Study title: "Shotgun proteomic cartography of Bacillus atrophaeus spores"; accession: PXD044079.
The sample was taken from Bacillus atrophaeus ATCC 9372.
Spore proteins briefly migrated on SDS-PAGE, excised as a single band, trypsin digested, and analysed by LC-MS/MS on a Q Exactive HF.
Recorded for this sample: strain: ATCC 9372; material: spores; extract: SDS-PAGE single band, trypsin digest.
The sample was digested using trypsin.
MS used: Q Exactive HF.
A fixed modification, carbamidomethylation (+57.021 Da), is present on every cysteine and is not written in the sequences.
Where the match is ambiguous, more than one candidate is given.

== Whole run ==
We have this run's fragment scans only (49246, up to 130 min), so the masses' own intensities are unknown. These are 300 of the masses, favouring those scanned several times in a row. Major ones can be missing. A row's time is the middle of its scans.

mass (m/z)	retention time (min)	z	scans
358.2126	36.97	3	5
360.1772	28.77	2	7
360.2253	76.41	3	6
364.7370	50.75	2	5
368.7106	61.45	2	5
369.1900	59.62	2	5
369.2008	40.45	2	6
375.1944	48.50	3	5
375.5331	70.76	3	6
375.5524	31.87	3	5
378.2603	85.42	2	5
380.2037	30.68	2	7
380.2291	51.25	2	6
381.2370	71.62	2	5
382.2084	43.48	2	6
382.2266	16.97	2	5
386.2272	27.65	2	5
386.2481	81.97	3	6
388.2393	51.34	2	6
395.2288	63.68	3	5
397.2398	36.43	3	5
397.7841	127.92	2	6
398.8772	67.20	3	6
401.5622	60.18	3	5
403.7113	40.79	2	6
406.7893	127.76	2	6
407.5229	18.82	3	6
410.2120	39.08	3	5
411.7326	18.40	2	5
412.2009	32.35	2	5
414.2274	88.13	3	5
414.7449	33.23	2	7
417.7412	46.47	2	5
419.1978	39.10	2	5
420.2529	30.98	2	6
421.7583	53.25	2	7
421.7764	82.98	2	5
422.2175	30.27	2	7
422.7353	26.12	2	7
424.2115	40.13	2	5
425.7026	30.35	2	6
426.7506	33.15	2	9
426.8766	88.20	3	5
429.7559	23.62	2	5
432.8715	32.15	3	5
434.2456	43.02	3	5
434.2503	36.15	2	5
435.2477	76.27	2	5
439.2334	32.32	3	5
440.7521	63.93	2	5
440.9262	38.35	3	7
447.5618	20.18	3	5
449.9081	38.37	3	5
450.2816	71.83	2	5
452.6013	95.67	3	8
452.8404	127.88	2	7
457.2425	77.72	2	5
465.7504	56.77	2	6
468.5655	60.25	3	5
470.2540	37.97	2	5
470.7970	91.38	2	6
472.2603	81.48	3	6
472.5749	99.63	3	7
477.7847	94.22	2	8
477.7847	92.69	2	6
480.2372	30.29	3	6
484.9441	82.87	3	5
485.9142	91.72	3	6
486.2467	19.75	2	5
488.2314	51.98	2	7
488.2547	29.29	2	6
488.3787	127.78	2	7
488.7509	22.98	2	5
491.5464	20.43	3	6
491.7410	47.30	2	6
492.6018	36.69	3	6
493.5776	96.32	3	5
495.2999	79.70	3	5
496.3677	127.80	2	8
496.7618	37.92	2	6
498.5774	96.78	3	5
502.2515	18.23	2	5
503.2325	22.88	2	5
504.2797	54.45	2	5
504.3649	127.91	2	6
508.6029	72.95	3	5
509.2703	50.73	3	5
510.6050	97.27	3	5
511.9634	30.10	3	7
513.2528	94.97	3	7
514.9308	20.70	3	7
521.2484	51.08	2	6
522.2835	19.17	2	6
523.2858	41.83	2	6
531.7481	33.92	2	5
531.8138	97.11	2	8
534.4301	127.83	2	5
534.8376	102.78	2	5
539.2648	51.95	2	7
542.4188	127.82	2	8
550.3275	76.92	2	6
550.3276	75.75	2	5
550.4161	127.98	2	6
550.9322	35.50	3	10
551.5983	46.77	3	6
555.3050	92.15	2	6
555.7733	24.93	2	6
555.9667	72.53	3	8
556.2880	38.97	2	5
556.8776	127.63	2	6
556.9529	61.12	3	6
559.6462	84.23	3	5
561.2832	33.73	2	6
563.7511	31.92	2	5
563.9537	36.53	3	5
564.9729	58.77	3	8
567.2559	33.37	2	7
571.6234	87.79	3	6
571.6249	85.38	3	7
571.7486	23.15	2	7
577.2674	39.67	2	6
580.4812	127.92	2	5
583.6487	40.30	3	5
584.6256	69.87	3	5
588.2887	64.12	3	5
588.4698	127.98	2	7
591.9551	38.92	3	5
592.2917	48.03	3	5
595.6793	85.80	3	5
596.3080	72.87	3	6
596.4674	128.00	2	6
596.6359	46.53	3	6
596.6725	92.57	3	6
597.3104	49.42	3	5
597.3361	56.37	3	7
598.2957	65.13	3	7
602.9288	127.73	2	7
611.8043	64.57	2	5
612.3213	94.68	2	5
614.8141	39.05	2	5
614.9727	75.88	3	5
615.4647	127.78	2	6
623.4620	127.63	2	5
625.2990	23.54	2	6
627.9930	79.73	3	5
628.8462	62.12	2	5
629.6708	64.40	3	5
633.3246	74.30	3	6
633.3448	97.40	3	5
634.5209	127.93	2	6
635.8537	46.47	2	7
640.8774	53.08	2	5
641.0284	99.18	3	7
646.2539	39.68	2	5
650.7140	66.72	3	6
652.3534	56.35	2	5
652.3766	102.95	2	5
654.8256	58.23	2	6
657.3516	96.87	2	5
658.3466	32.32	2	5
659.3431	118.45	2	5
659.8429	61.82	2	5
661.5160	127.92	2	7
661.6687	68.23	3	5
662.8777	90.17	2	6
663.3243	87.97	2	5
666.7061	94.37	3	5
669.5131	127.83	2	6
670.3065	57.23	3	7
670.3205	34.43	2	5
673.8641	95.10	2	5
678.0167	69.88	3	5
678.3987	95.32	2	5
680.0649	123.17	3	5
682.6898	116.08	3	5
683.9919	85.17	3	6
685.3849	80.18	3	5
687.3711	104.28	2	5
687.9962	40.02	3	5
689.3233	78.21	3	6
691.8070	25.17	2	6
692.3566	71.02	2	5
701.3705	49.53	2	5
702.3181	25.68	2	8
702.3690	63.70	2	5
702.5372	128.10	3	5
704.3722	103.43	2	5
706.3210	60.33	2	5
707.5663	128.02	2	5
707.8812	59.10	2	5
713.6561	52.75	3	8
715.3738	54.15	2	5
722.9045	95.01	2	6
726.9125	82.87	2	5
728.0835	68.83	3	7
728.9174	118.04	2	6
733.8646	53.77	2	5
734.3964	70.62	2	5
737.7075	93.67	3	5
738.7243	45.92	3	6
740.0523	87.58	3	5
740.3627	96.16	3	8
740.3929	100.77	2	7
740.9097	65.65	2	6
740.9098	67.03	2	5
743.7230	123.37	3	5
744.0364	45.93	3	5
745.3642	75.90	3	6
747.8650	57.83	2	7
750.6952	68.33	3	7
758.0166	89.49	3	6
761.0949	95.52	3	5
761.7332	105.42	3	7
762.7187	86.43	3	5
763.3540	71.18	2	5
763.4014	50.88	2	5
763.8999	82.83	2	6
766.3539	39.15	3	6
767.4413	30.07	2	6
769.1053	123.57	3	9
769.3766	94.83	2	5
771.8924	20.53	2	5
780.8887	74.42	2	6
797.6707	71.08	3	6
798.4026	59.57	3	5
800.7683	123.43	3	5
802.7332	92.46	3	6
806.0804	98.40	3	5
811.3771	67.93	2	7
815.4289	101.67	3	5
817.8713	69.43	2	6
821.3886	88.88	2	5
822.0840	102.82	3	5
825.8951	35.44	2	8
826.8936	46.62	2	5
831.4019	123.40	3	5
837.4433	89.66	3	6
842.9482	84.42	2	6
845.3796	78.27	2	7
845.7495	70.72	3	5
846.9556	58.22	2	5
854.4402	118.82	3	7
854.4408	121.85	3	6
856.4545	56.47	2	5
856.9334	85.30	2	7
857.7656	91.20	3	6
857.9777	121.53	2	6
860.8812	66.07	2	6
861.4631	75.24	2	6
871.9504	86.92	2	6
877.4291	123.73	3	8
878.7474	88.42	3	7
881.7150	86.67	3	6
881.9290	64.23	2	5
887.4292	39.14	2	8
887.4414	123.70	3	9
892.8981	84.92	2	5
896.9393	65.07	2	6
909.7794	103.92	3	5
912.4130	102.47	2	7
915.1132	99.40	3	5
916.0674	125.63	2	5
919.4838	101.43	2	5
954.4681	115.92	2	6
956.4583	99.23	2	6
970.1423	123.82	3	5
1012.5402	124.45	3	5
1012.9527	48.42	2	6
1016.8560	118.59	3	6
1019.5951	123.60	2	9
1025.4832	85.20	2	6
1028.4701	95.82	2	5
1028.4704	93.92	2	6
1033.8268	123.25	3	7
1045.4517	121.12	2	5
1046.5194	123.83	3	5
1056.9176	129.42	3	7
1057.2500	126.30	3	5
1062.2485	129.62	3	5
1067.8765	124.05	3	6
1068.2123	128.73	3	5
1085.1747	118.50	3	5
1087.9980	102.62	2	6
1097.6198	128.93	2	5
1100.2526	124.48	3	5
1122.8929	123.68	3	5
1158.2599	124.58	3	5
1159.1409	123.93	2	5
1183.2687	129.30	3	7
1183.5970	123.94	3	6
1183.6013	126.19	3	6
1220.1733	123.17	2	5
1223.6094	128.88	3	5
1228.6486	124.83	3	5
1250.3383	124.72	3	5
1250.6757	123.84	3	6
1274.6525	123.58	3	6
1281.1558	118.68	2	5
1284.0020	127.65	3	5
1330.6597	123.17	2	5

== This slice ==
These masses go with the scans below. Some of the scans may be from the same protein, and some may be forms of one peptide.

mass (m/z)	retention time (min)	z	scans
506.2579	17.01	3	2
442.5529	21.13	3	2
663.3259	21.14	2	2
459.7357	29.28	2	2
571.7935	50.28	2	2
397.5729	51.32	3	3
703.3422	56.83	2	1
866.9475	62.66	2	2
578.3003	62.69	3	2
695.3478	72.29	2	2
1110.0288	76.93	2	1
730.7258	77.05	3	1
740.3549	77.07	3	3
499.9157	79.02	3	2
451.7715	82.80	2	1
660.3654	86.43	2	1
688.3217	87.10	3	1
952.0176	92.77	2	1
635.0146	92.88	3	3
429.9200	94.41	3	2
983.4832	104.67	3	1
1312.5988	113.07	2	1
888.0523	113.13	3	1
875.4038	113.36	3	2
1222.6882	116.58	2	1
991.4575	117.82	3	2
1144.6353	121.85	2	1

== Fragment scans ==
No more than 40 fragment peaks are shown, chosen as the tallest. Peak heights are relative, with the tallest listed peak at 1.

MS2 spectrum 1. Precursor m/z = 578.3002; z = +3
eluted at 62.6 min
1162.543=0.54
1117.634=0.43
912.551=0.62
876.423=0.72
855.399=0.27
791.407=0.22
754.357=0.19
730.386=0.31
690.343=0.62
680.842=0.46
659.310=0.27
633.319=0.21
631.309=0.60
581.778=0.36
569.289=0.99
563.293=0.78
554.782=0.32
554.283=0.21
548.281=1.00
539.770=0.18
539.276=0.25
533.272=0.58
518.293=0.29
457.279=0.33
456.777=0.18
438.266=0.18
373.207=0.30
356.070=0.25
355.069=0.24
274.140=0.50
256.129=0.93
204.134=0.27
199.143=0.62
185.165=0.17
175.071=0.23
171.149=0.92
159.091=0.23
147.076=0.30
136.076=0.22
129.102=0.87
Peptide call: SSVVVVGTQWGDEGKGK
Estimated probability: 0.99
Not ruled out: none
Fragment ions: 129.102 y1-H2O+, 147.076 a2+, 159.091 imm(W), 171.149 internal VV-CO, 175.071 b2+, 199.143 internal VV, 204.134 y2+, 256.129 b3-H2O+, 274.140 b3+, 373.207 b4+, 518.293 y5+, 581.778 y11++, 631.309 y12++, 633.319 y6+, 680.842 y13++, 690.343 y7+, 730.386 y14++, 876.423 y8+, 1162.543 y11+

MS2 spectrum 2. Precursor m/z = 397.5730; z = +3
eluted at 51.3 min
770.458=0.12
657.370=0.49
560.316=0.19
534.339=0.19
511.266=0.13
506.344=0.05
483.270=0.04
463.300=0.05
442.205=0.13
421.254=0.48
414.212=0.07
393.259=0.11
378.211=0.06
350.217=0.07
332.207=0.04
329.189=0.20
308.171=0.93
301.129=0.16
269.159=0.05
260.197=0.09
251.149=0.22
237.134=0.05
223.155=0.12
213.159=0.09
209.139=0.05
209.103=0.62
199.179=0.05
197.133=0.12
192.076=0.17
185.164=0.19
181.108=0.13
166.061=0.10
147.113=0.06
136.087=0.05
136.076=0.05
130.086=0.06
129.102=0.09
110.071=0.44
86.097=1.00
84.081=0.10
Peptide call: AHVILPYHLK
Estimated probability: 0.99
Not ruled out: none
Fragment ions: 84.081 imm(K-NH3), 86.097 imm(L/I), 110.071 imm(H), 129.102 y1-H2O+, 130.086 y1-NH3+, 136.076 imm(Y), 147.113 y1+, 181.108 a2+, 185.164 internal VI-CO, 209.103 b2+, 209.139 internal HV-CO, 213.159 internal VI, 223.155 internal HL-CO, 237.134 internal HV, 251.149 internal HL, 260.197 y2+, 301.129 internal YH, 308.171 b3+, 329.189 y5++, 350.217 internal HVI, 393.259 a4+, 414.212 internal YHL, 421.254 b4+, 463.300 internal HVIL, 506.344 a5+, 511.266 internal LPYH, 534.339 b5+, 560.316 y4+, 657.370 y5+, 770.458 y6+

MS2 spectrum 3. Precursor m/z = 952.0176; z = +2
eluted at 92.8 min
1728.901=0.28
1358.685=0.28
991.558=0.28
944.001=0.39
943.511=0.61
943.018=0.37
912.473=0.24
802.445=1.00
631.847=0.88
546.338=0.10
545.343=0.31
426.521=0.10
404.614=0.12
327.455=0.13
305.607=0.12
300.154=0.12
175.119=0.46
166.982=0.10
Peptide call: IADLLDRDVFAEKLER
Estimated probability: 0.90
Not ruled out: none
Fragment ions: 175.119 y1+, 300.154 b3+, 545.343 y4+, 631.847 y10++, 802.445 y13++, 912.473 b8+, 943.018 parent-H2O++, 943.511 parent-NH3++, 991.558 y8+, 1358.685 b12+, 1728.901 b15+

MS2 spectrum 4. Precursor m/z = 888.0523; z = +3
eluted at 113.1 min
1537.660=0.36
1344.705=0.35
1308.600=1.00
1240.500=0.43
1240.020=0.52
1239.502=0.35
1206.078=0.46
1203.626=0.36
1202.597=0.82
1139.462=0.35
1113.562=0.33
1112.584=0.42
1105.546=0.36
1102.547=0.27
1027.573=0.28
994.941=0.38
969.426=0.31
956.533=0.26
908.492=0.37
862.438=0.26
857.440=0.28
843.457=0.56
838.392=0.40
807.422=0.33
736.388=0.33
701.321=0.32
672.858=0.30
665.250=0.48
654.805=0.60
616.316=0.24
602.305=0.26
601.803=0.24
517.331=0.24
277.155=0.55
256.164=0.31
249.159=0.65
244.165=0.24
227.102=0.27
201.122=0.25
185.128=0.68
Peptide call: ALAECEPVYEEMPGWTEDITGVK plus a potassium ion in place of a proton (+37.956 Da), site not determined
Estimated probability: 0.40
Not ruled out: something unlisted (0.60)
Fragment ions: 185.128 b2+, 256.164 b3+, 517.331 y5+, 601.803 y11++, 602.305 y11++ isotope, 862.438 y8+, 994.941 y17++, 1105.546 y10+, 1139.462 y19++, 1202.597 y11+, 1239.502 y21++

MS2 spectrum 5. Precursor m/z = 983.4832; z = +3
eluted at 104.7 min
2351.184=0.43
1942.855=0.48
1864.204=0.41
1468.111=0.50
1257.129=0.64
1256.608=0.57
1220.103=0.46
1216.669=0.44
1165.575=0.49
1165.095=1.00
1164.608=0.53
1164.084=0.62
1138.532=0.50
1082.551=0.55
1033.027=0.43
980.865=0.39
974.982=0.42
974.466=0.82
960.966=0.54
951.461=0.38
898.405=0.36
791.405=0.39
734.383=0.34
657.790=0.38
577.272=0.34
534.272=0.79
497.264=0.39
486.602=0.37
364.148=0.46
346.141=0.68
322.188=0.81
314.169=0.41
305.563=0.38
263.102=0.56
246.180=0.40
Peptide call: FDTAGQYVEDDDFVKGEKGEFPIIVK at M+2
Estimated probability: 0.30
Not ruled out: FDTAGQ[Deamidated]YVEDDDFVKGEKGEFPIIVK at M+1 (0.25); something unlisted (0.45)
Fragment ions, assuming the first: 246.180 y2+, 263.102 b2+, 346.141 b3-H2O+, 364.148 b3+, 1033.027 y18++, 1082.551 y19++, 1164.084 y20++, 1216.669 y11+, 1256.608 y22++

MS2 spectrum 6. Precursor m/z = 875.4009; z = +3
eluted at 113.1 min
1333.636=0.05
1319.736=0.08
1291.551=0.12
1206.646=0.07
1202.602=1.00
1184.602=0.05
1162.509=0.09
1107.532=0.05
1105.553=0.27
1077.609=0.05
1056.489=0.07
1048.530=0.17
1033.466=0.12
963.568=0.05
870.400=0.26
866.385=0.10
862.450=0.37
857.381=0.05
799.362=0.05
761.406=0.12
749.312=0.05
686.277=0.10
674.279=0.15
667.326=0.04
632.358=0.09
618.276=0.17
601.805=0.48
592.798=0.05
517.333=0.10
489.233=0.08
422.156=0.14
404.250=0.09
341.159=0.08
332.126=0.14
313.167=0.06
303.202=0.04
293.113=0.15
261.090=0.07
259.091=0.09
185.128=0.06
Peptide call: ALAECEPVYEEMPGWTEDITGVK
Estimated probability: 0.99
Not ruled out: none
Fragment ions: 185.128 b2+, 259.091 internal EE, 261.090 internal EM, 293.113 internal YE, 303.202 y3+, 341.159 internal PGW, 404.250 y4+, 422.156 internal YEE, 489.233 internal EPVY, 517.333 y5+, 592.798 y11-H2O++, 601.805 y11++, 618.276 internal PVYEE, 632.358 y6+, 667.326 y12++, 674.279 b6+, 686.277 internal PGWTED, 749.312 internal PVYEEM, 761.406 y7+, 862.450 y8+, 870.400 b8+, 1033.466 b9+, 1048.530 y9+, 1105.553 y10+, 1162.509 b10+, 1184.602 y11-H2O+, 1202.602 y11+, 1291.551 b11+, 1333.636 y12+

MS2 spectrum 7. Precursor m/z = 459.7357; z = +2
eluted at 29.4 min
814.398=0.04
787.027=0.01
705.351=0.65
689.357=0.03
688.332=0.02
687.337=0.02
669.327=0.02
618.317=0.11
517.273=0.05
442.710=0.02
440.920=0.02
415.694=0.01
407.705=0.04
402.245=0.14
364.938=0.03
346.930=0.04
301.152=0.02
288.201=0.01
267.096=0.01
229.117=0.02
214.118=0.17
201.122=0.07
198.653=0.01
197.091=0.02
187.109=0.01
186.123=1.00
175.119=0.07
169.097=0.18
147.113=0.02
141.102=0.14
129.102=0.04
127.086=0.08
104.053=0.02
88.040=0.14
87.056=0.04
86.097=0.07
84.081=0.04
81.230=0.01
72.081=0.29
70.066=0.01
Peptide call: NVSTDNLR
Estimated probability: 0.99
Not ruled out: none
Fragment ions: 72.081 imm(V), 86.097 imm(L/I), 87.056 a1+, 88.040 imm(D), 169.097 internal VS-H2O, 175.119 y1+, 186.123 a2+, 187.109 internal VS, 197.091 b2-NH3+, 214.118 b2+, 288.201 y2+, 301.152 b3+, 402.245 y3+, 517.273 y4+, 618.317 y5+, 687.337 y6-H2O+, 688.332 y6-NH3+, 705.351 y6+

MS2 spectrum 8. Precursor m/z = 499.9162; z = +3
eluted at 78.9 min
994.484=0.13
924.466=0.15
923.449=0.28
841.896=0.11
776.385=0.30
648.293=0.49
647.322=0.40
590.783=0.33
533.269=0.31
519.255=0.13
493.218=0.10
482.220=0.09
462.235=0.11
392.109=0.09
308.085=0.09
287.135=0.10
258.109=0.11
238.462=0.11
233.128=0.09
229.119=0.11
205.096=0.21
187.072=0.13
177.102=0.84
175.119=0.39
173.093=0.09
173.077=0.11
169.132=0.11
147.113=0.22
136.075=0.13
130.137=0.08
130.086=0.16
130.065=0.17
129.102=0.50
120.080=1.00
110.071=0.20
Peptide call: GFIDAAFKETNER
Estimated probability: 0.99
Not ruled out: none
Fragment ions: 120.080 imm(F), 175.119 y1+, 177.102 a2+, 187.072 internal DA, 205.096 b2+, 229.119 internal ID, 258.109 internal DAA, 287.135 y2-NH3+, 462.235 y7++, 519.255 y4+, 533.269 y9++, 590.783 y10++, 647.322 y11++, 648.293 y5+, 776.385 y6+, 923.449 y7+, 994.484 y8+

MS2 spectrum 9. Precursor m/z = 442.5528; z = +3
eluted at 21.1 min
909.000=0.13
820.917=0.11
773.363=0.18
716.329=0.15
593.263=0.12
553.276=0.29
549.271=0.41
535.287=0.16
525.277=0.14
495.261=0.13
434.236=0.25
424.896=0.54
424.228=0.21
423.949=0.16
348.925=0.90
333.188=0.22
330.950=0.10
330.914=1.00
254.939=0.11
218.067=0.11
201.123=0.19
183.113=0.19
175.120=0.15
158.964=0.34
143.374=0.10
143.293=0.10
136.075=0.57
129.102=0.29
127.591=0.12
Peptide call: EVGREYGTTTGR
Estimated probability: 0.90
Not ruled out: none
Fragment ions: 136.075 imm(Y), 175.120 y1+, 201.123 a2+, 333.188 y3+, 424.228 b4-H2O+, 434.236 y4+, 535.287 y5+, 549.271 y10++, 553.276 b5-H2O+, 716.329 b6-H2O+, 773.363 b7-H2O+

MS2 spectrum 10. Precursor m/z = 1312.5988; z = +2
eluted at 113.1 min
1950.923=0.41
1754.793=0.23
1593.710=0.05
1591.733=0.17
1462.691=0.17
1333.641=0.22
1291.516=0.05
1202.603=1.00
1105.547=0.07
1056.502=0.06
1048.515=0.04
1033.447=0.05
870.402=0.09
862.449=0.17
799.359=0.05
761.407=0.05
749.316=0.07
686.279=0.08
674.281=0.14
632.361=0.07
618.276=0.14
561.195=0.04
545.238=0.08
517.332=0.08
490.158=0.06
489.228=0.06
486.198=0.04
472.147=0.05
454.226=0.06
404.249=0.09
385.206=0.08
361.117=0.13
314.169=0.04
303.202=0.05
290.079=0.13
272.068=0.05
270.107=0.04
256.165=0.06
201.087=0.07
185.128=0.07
Same neutral mass as scan 6, in a different charge state and at about the same time. Recurring here: scan 6's y4+, y5+, y6+, y7+, y8+, y10+, y11+ and y12+.
Peptide call: ALAECEPVYEEMPGWTEDITGVK
Estimated probability: 0.99
Not ruled out: none
Fragment ions: 185.128 b2+, 201.087 internal AE, 256.165 b3+, 272.068 internal EC-H2O, 290.079 internal EC, 303.202 y3+, 314.169 internal LAE, 361.117 internal AEC, 385.206 b4+, 404.249 y4+, 486.198 internal CEPV, 490.158 internal AECE, 517.332 y5+, 545.238 b5+, 618.276 internal PVYEE, 632.361 y6+, 674.281 b6+, 686.279 internal PGWTED, 749.316 internal PVYEEM, 761.407 y7+, 862.449 y8+, 870.402 b8+, 1105.547 y10+, 1202.603 y11+, 1333.641 y12+, 1462.691 y13+, 1591.733 y14+, 1754.793 y15+, 1950.923 y17+

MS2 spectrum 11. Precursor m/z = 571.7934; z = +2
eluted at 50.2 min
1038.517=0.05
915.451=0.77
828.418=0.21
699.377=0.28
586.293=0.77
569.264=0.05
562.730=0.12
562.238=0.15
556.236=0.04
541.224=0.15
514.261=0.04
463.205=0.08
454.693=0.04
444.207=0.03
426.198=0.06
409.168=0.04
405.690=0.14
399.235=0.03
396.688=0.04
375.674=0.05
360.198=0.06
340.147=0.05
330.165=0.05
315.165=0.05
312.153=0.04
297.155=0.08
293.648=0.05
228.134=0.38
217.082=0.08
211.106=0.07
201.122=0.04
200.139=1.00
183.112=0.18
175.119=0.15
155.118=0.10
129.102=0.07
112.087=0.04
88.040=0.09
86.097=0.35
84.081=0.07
Peptide call: NLSELPENAR
Estimated probability: 0.99
Not ruled out: none
Fragment ions: 86.097 imm(L/I), 112.087 imm(R-NH3), 175.119 y1+, 183.112 internal LS-H2O, 200.139 a2+, 201.122 internal LS, 211.106 b2-NH3+, 217.082 internal SE, 228.134 b2+, 293.648 y5++, 297.155 b3-H2O+, 312.153 internal LSE-H2O, 315.165 b3+, 330.165 internal LSE, 360.198 y3+, 426.198 b4-H2O+, 444.207 b4+, 569.264 y5-NH3+, 586.293 y5+, 699.377 y6+, 828.418 y7+, 915.451 y8+

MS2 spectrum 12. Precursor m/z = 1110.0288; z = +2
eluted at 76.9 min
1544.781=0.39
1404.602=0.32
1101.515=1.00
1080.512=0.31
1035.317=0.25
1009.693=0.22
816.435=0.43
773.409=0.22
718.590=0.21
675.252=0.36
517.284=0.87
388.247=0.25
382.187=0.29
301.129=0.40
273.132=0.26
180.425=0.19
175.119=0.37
Peptide call: HYVCDTSVVLNDALDEGRR
Estimated probability: 0.90
Not ruled out: none
Fragment ions: 175.119 y1+, 273.132 a2+, 301.129 b2+, 382.187 b3-H2O+, 388.247 y3+, 517.284 y4+, 675.252 b5+, 816.435 y7+, 1101.515 parent-NH3++, 1544.781 y14+

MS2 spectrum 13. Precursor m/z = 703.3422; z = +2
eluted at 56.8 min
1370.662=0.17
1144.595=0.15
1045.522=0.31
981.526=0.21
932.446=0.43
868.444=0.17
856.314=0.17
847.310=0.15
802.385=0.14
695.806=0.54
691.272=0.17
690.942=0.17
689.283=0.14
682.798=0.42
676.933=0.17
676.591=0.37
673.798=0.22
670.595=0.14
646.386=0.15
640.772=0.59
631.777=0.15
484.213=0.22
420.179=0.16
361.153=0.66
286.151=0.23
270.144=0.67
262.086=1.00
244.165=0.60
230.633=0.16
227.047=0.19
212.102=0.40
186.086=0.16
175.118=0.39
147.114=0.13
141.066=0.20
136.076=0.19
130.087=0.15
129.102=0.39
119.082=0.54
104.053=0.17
Peptide call: TCVIGNGM[Oxidation]VVDPK
Estimated probability: 0.90
Not ruled out: none
Fragment ions: 104.053 imm(M), 129.102 y1-H2O+, 130.087 y1-NH3+, 147.114 y1+, 244.165 y2+, 262.086 b2+, 361.153 b3+, 868.444 y9-CH4SO+, 932.446 y9+, 1045.522 y10+, 1144.595 y11+

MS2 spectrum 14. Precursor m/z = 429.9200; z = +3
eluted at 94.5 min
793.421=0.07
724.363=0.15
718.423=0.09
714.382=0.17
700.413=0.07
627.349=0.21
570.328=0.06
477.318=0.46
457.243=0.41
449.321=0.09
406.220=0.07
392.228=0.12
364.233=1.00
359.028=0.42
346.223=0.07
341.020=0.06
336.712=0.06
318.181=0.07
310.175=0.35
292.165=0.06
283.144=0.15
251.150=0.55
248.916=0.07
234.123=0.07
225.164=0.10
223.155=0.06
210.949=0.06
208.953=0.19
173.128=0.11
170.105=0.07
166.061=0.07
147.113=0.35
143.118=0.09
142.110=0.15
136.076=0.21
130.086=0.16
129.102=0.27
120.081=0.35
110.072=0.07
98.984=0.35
Peptide call: LHLIPSGIFYK
Estimated probability: 0.99
Not ruled out: none
Fragment ions: 110.072 imm(H), 120.081 imm(F), 129.102 y1-H2O+, 130.086 y1-NH3+, 136.076 imm(Y), 147.113 y1+, 223.155 a2+, 251.150 b2+, 292.165 y2-H2O+, 310.175 y2+, 318.181 internal GIF, 346.223 b3-H2O+, 364.233 b3+, 392.228 y10+++, 406.220 y7++, 449.321 a4+, 457.243 y3+, 477.318 b4+, 570.328 y4+, 627.349 y5+, 700.413 b7-H2O+, 714.382 y6+, 718.423 b7+, 793.421 y7-H2O+

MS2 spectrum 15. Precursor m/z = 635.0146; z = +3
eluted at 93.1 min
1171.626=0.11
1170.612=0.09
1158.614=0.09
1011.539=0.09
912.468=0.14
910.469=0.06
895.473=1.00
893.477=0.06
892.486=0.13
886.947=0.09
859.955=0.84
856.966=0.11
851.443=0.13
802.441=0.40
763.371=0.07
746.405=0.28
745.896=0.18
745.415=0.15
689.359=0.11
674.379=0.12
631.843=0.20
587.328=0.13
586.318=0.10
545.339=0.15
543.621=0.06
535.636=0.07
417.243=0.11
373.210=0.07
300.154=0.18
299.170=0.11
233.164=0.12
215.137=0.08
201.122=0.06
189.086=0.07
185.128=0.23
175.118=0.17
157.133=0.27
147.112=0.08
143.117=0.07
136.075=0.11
The same neutral mass as scan 3, in a different charge state and at about the same time. Recurring here: that scan's b3+, b8+, y1+, y4+, y10++ and y13++.
Peptide call: IADLLDRDVFAEKLER
Estimated probability: 0.99
Not ruled out: none
Fragment ions: 157.133 a2+, 175.118 y1+, 185.128 b2+, 300.154 b3+, 373.210 y6++, 417.243 y3+, 545.339 y4+, 631.843 y10++, 674.379 y5+, 689.359 y11++, 745.415 y6+, 745.896 y12++, 802.441 y13++, 851.443 y14-NH3++, 859.955 y14++, 892.486 y7+, 895.473 y15++, 912.468 b8+, 1011.539 b9+, 1158.614 b10+

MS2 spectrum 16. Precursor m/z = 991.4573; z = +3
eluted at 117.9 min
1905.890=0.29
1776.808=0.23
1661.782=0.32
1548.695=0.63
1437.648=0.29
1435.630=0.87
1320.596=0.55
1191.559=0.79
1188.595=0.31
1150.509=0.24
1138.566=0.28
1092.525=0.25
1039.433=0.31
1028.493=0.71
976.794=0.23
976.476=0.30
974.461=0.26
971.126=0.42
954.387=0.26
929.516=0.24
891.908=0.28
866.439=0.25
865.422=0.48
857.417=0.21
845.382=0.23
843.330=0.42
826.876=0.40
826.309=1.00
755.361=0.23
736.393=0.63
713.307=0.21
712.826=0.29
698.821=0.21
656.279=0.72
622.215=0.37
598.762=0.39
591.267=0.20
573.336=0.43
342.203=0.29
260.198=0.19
Peptide call: M[Oxidation]YE[Dehydrated]AEGFKIEDILDEYYEYGQQIK
Estimated probability: 0.40
Not ruled out: M[Oxidation]YEAE[Dehydrated]GFKIEDILDEYYEYGQQIK (0.40); something unlisted (0.20)
Fragment ions, assuming the first: 260.198 y2+, 342.203 internal DIL, 573.336 y5+, 598.762 b10++, 622.215 b5+, 656.279 b11++, 712.826 b12++, 736.393 y6+, 826.309 b7+, 826.876 b14++, 865.422 y7+, 954.387 b8+, 1028.493 y8+, 1138.566 y18-H2O++, 1191.559 y9+, 1320.596 y10+, 1435.630 y11+, 1548.695 y12+, 1661.782 y13+, 1776.808 y14+, 1905.890 y15+

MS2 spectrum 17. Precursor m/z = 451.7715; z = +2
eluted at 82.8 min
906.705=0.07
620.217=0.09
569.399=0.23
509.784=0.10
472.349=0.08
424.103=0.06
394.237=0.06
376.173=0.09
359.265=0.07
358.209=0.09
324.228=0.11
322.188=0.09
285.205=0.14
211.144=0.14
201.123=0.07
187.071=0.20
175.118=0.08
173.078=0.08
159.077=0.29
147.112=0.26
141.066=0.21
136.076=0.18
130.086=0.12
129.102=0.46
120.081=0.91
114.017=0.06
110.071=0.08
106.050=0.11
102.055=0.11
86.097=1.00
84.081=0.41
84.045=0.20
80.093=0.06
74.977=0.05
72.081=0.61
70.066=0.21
Peptide call: GEFPIIVK
Estimated probability: 0.99
Not ruled out: none
Fragment ions: 70.066 imm(P), 72.081 imm(V), 84.045 imm(E-H2O), 84.081 imm(K-NH3), 86.097 imm(L/I), 102.055 imm(E), 120.081 imm(F), 129.102 y1-H2O+, 130.086 y1-NH3+, 147.112 y1+, 159.077 a2+, 187.071 b2+, 211.144 internal PI, 285.205 y5++, 324.228 internal PII, 358.209 internal FPI, 359.265 y3+, 472.349 y4+, 569.399 y5+

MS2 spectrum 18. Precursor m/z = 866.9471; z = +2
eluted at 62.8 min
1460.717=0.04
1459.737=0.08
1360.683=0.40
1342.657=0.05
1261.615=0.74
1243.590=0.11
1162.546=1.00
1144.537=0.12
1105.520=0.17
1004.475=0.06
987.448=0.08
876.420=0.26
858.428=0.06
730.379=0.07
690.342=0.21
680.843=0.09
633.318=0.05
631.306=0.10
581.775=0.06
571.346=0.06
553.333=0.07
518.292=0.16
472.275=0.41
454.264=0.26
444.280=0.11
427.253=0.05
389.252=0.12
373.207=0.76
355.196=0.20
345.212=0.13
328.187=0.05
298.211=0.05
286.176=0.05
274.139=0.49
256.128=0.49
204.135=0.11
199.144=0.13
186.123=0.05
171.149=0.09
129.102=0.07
The same neutral mass as scan 1, in a different charge state and at about the same time. The peaks in common include that scan's y6+, y7+, y8+, y11+, y11++, y12++, y13++ and y14++.
Peptide call: SSVVVVGTQWGDEGKGK
Estimated probability: 0.99
Not ruled out: none
Fragment ions: 129.102 y1-H2O+, 171.149 internal VV-CO, 186.123 y2-H2O+, 199.144 internal VV, 204.135 y2+, 256.128 b3-H2O+, 274.139 b3+, 286.176 internal SVV, 298.211 internal VVV, 345.212 a4+, 355.196 b4-H2O+, 373.207 b4+, 389.252 y4+, 444.280 a5+, 454.264 b5-H2O+, 472.275 b5+, 518.292 y5+, 553.333 b6-H2O+, 571.346 b6+, 581.775 y11++, 631.306 y12++, 633.318 y6+, 680.843 y13++, 690.342 y7+, 730.379 y14++, 858.428 parent-NH3++, 876.420 y8+, 987.448 y9-NH3+, 1004.475 y9+, 1105.520 y10+, 1144.537 y11-H2O+, 1162.546 y11+, 1243.590 y12-H2O+, 1261.615 y12+, 1342.657 y13-H2O+, 1360.683 y13+, 1459.737 y14+

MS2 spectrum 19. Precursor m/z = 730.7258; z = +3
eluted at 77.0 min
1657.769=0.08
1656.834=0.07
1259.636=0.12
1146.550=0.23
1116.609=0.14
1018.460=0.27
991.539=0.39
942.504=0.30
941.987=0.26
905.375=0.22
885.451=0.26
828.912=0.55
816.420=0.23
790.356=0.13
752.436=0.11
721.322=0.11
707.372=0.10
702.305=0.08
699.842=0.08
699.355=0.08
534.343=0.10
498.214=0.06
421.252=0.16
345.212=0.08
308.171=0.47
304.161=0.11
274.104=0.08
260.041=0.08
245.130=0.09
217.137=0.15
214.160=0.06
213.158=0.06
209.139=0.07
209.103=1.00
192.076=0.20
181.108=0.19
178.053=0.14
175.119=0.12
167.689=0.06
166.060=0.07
Compared with scan 2, this peptide measures about 999.46 Da heavier. The peaks in common include that scan's b2+, b3+, b4+ and b5+. Shifted by that mass, divided by the ion's charge: that scan's y1+ to 1146.550 (y9+ here), y2+ to 1259.636 (y10+ here), y5+ to 1656.834 (y13+ here), y5++ to 828.912 (y13++ here).
Peptide call: AHVILPYHLKLDEVEEER
Estimated probability: 0.99
Not ruled out: none
Fragment ions: 175.119 y1+, 181.108 a2+, 209.103 b2+, 213.158 internal VI, 304.161 y2+, 308.171 b3+, 421.252 b4+, 534.343 b5+, 790.356 y6+, 828.912 y13++, 885.451 y14++, 905.375 y7+, 941.987 y15++, 991.539 y16++, 1018.460 y8+, 1146.550 y9+, 1259.636 y10+, 1656.834 y13+

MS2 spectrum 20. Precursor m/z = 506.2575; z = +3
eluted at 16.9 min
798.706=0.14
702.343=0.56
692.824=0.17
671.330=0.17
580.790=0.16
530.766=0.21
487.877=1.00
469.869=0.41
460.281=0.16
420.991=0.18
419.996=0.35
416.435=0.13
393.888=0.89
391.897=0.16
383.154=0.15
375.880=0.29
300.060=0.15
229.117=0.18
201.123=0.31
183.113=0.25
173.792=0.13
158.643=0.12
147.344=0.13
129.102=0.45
Peptide call: LDEVEEERKGANK
Estimated probability: 0.90
Not ruled out: none
Fragment ions: 129.102 y1-H2O+, 201.123 a2+, 229.117 b2+, 530.766 y9++, 702.343 y12++

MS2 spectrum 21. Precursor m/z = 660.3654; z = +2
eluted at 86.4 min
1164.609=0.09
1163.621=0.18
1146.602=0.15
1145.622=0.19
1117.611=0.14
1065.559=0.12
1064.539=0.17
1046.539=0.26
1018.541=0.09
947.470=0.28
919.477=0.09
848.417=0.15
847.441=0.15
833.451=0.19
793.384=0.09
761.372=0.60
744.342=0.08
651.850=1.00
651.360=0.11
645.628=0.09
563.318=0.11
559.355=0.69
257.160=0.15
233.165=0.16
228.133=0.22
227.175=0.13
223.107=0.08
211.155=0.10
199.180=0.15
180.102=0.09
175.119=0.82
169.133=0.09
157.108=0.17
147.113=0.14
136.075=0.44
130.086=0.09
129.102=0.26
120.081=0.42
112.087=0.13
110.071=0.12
Peptide call: RVGWFDSVVVR
Estimated probability: 0.99
Not ruled out: none
Fragment ions: 112.087 imm(R-NH3), 120.081 imm(F), 157.108 y1-H2O+, 175.119 y1+, 257.160 y2-NH3+, 559.355 y5+, 651.360 parent-H2O++, 651.850 parent-NH3++, 744.342 b6-NH3+, 761.372 b6+, 919.477 a8+, 947.470 b8+, 1018.541 a9+, 1046.539 b9+, 1064.539 y9+, 1146.602 y10-NH3+, 1163.621 y10+

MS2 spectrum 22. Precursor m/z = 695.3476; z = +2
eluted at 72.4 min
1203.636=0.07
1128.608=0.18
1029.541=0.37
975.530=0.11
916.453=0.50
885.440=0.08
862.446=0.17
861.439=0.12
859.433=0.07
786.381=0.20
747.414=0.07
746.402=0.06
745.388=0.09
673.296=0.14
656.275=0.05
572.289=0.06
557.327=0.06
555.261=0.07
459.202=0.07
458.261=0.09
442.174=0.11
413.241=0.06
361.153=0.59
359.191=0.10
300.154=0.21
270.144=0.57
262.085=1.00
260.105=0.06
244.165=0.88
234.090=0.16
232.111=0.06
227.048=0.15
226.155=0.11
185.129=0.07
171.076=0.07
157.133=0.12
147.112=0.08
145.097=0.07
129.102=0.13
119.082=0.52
Relative to scan 13, the neutral mass is about 15.99 Da lighter. Shared peaks include that scan's b2+, b3+, y1+ and y2+. Moved by the same mass: scan 13's y9+ to 916.453, y10+ to 1029.541, y11+ to 1128.608.
Peptide call: TCVIGNGMVVDPK
Estimated probability: 0.99
Not ruled out: none
Fragment ions: 129.102 y1-H2O+, 147.112 y1+, 226.155 y2-H2O+, 232.111 internal CV-CO, 234.090 a2+, 244.165 y2+, 260.105 internal CV, 262.085 b2+, 359.191 y3+, 361.153 b3+, 458.261 y4+, 557.327 y5+, 745.388 y7+, 859.433 y8+, 916.453 y9+, 1029.541 y10+, 1128.608 y11+

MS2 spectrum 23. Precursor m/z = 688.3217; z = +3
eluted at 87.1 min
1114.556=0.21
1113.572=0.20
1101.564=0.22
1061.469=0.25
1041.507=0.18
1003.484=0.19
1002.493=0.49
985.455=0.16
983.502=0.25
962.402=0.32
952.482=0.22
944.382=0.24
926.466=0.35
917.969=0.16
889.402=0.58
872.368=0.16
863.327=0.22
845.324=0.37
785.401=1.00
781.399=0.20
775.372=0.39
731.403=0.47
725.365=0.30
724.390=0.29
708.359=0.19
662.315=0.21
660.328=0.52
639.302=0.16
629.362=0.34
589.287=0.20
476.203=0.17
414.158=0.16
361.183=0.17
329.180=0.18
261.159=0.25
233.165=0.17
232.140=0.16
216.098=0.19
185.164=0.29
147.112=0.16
Peptide call: HYVCDTSVVLNDALDEGR
Estimated probability: 0.99
Not ruled out: none
Fragment ions: 232.140 y2+, 361.183 y3+, 476.203 y4+, 589.287 y5+, 660.328 y6+, 775.372 y7+, 845.324 b7-H2O+, 863.327 b7+, 872.368 y8-NH3+, 889.402 y8+, 944.382 b8-H2O+, 962.402 b8+, 985.455 y9-NH3+, 1002.493 y9+, 1061.469 b9+, 1101.564 y10+

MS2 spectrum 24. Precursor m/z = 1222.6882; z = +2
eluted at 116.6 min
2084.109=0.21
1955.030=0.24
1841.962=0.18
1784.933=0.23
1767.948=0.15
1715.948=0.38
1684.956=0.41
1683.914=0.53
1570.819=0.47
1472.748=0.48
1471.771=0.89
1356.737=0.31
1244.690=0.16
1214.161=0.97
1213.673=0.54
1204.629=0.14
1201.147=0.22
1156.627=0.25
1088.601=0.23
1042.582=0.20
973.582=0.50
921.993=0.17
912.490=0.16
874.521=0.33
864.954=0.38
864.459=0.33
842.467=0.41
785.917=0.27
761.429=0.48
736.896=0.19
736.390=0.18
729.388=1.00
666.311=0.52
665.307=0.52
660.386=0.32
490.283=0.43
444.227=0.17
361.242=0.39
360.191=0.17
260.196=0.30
Peptide call: RVSGITDLSLNSIDVLTGIETLK
Estimated probability: 0.99
Not ruled out: none
Fragment ions: 260.196 y2+, 361.242 y3+, 490.283 y4+, 660.386 y6+, 729.388 b7+, 736.390 b14++, 736.896 b14++ isotope, 761.429 y7+, 785.917 b15++, 842.467 b8+, 874.521 y8+, 912.490 b9-NH3+, 973.582 y9+, 1042.582 b10+, 1088.601 y10+, 1156.627 b11+, 1213.673 parent-H2O++, 1214.161 parent-NH3++, 1356.737 b13+, 1471.771 b14+, 1570.819 b15+, 1683.914 b16+, 1715.948 y16+, 1767.948 b17-NH3+, 1784.933 b17+, 1841.962 b18+, 1955.030 b19+, 2084.109 b20+

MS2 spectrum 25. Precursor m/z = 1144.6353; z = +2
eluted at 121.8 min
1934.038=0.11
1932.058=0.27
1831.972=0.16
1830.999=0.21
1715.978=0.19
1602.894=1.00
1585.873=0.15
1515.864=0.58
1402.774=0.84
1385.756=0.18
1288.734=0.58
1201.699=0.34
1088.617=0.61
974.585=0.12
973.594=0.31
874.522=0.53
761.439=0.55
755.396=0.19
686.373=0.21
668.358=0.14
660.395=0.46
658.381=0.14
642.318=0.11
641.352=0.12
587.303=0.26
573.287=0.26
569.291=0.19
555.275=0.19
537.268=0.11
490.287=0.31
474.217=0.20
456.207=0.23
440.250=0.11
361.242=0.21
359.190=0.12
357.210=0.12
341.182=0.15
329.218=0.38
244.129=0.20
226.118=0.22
Compared with scan 24, the neutral mass is about 156.11 Da lighter. Recurring here: that scan's y3+, y4+, y6+, y7+, y8+, y9+, y10+ and y16+. Moved by the same mass: that scan's b7+ to 573.287 (b6+ here), b8+ to 686.373 (b7+ here).
Peptide call: VSGITDLSLNSIDVLTGIETLK
Estimated probability: 0.99
Not ruled out: none
Fragment ions: 226.118 b3-H2O+, 244.129 b3+, 329.218 a4+, 357.210 b4+, 359.190 internal SGIT, 361.242 y3+, 440.250 b5-H2O+, 490.287 y4+, 555.275 b6-H2O+, 573.287 b6+, 658.381 a7+, 660.395 y6+, 668.358 b7-H2O+, 686.373 b7+, 755.396 b8-H2O+, 761.439 y7+, 874.522 y8+, 973.594 y9+, 1088.617 y10+, 1201.699 y11+, 1288.734 y12+, 1385.756 y13-NH3+, 1402.774 y13+, 1515.864 y14+, 1585.873 y15-NH3+, 1602.894 y15+, 1715.978 y16+, 1830.999 y17+, 1932.058 y18+

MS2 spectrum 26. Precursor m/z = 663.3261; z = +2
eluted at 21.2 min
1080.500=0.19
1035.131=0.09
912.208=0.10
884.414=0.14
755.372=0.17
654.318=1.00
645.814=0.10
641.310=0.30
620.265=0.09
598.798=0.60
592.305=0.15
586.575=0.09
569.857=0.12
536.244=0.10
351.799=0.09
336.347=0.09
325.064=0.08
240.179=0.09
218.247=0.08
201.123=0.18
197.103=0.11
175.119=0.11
Peptide call: EVGREYGTTTGR
Estimated probability: 0.90
Not ruled out: none
Fragment ions: 175.119 y1+, 201.123 a2+, 592.305 y6+, 598.798 y11++, 654.318 parent-H2O++, 755.372 y7+, 884.414 y8+, 1080.500 y10-NH3+

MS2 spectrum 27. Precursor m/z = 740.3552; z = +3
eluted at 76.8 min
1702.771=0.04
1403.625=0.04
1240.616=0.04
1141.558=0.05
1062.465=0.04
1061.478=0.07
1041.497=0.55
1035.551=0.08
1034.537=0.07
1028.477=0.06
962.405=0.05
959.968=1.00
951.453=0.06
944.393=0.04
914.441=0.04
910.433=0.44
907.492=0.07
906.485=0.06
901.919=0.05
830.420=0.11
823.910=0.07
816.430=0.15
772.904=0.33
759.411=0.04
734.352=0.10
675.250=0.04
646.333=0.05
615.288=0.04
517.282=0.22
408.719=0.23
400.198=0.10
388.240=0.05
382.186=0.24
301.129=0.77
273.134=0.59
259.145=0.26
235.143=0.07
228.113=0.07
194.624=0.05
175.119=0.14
Same neutral mass as scan 12, in a different charge state and at about the same time. Recurring here: scan 12's b2+, b5+, y1+, y3+, y4+ and y7+.
Peptide call: HYVCDTSVVLNDALDEGRR
Estimated probability: 0.99
Not ruled out: none
Fragment ions: 175.119 y1+, 194.624 y3++, 259.145 y4++, 273.134 a2+, 301.129 b2+, 382.186 b3-H2O+, 388.240 y3+, 400.198 b3+, 408.719 y7++, 517.282 y4+, 615.288 y5-NH3+, 675.250 b5+, 734.352 parent-H2O+++, 772.904 y14++, 816.430 y7+, 830.420 y15++, 901.919 y16-NH3++, 910.433 y16++, 944.393 b8-H2O+, 951.453 y17-NH3++, 959.968 y17++, 962.405 b8+, 1028.477 y9-NH3+, 1041.497 y18++, 1061.478 b9+, 1141.558 y10-NH3+, 1240.616 y11-NH3+, 1403.625 b12+, 1702.771 b15+

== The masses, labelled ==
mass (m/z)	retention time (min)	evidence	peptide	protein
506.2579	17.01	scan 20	LDEVEEERKGANK	purA
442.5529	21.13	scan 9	EVGREYGTTTGR	purA
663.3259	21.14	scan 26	EVGREYGTTTGR	purA
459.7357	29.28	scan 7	NVSTDNLR	purA
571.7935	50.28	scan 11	NLSELPENAR	purA
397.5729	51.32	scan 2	AHVILPYHLK	purA
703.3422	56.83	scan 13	TCVIGNGM[Oxidation]VVDPK	purA
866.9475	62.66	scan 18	SSVVVVGTQWGDEGKGK	purA
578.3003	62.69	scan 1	SSVVVVGTQWGDEGKGK	purA
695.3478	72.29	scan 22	TCVIGNGMVVDPK	purA
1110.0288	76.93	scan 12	HYVCDTSVVLNDALDEGRR	purA
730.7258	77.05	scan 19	AHVILPYHLKLDEVEEER	purA
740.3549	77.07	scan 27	HYVCDTSVVLNDALDEGRR	purA
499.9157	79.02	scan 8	GFIDAAFKETNER	Methyltransferase (A0ABM5M2P1)
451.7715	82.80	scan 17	GEFPIIVK	Methyltransferase (A0ABM5M2P1)
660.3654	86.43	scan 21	RVGWFDSVVVR	purA
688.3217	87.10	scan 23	HYVCDTSVVLNDALDEGR	purA
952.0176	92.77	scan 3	IADLLDRDVFAEKLER	purA
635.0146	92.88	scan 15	IADLLDRDVFAEKLER	purA
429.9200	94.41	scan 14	LHLIPSGIFYK	purA
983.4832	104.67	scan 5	FDTAGQYVEDDDFVKGEKGEFPIIVK at M+2 (only a guess)	Methyltransferase (A0ABM5M2P1), if the peptide is right
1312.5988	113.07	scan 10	ALAECEPVYEEMPGWTEDITGVK	purA
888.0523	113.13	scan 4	ALAECEPVYEEMPGWTEDITGVK plus a potassium ion in place of a proton (+37.956 Da), site not determined (only a guess)	purA, if the peptide is right
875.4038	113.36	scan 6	ALAECEPVYEEMPGWTEDITGVK	purA
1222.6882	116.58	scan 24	RVSGITDLSLNSIDVLTGIETLK	purA
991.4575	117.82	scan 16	M[Oxidation]YE[Dehydrated]AEGFKIEDILDEYYEYGQQIK (only a guess)	purA, if the peptide is right
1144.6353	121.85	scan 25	VSGITDLSLNSIDVLTGIETLK	purA

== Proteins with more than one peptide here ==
- Scans 1, 2, 3, 6, 7, 9, 10, 11, 12, 13, 14, 15, 18, 19, 20, 21, 22, 23, 24, 25, 26 and 27: 16 peptides of Adenylosuccinate synthetase (purA, A0ABM5M3I2). These scans cover residues 2-18, 52-62, 65-77, 90-97, 102-124, 147-162, 198-216, 291-302, 305-315, 319-341 and 362-394 of its 430 residues. Scans 4 and 16 may belong here too.
- Scans 8 and 17: 2 peptides of Methyltransferase (BATR1942_17120, A0ABM5M2P1). These scans cover residues 177-184 and 350-362 of its 395 residues. Scan 5 may belong here too.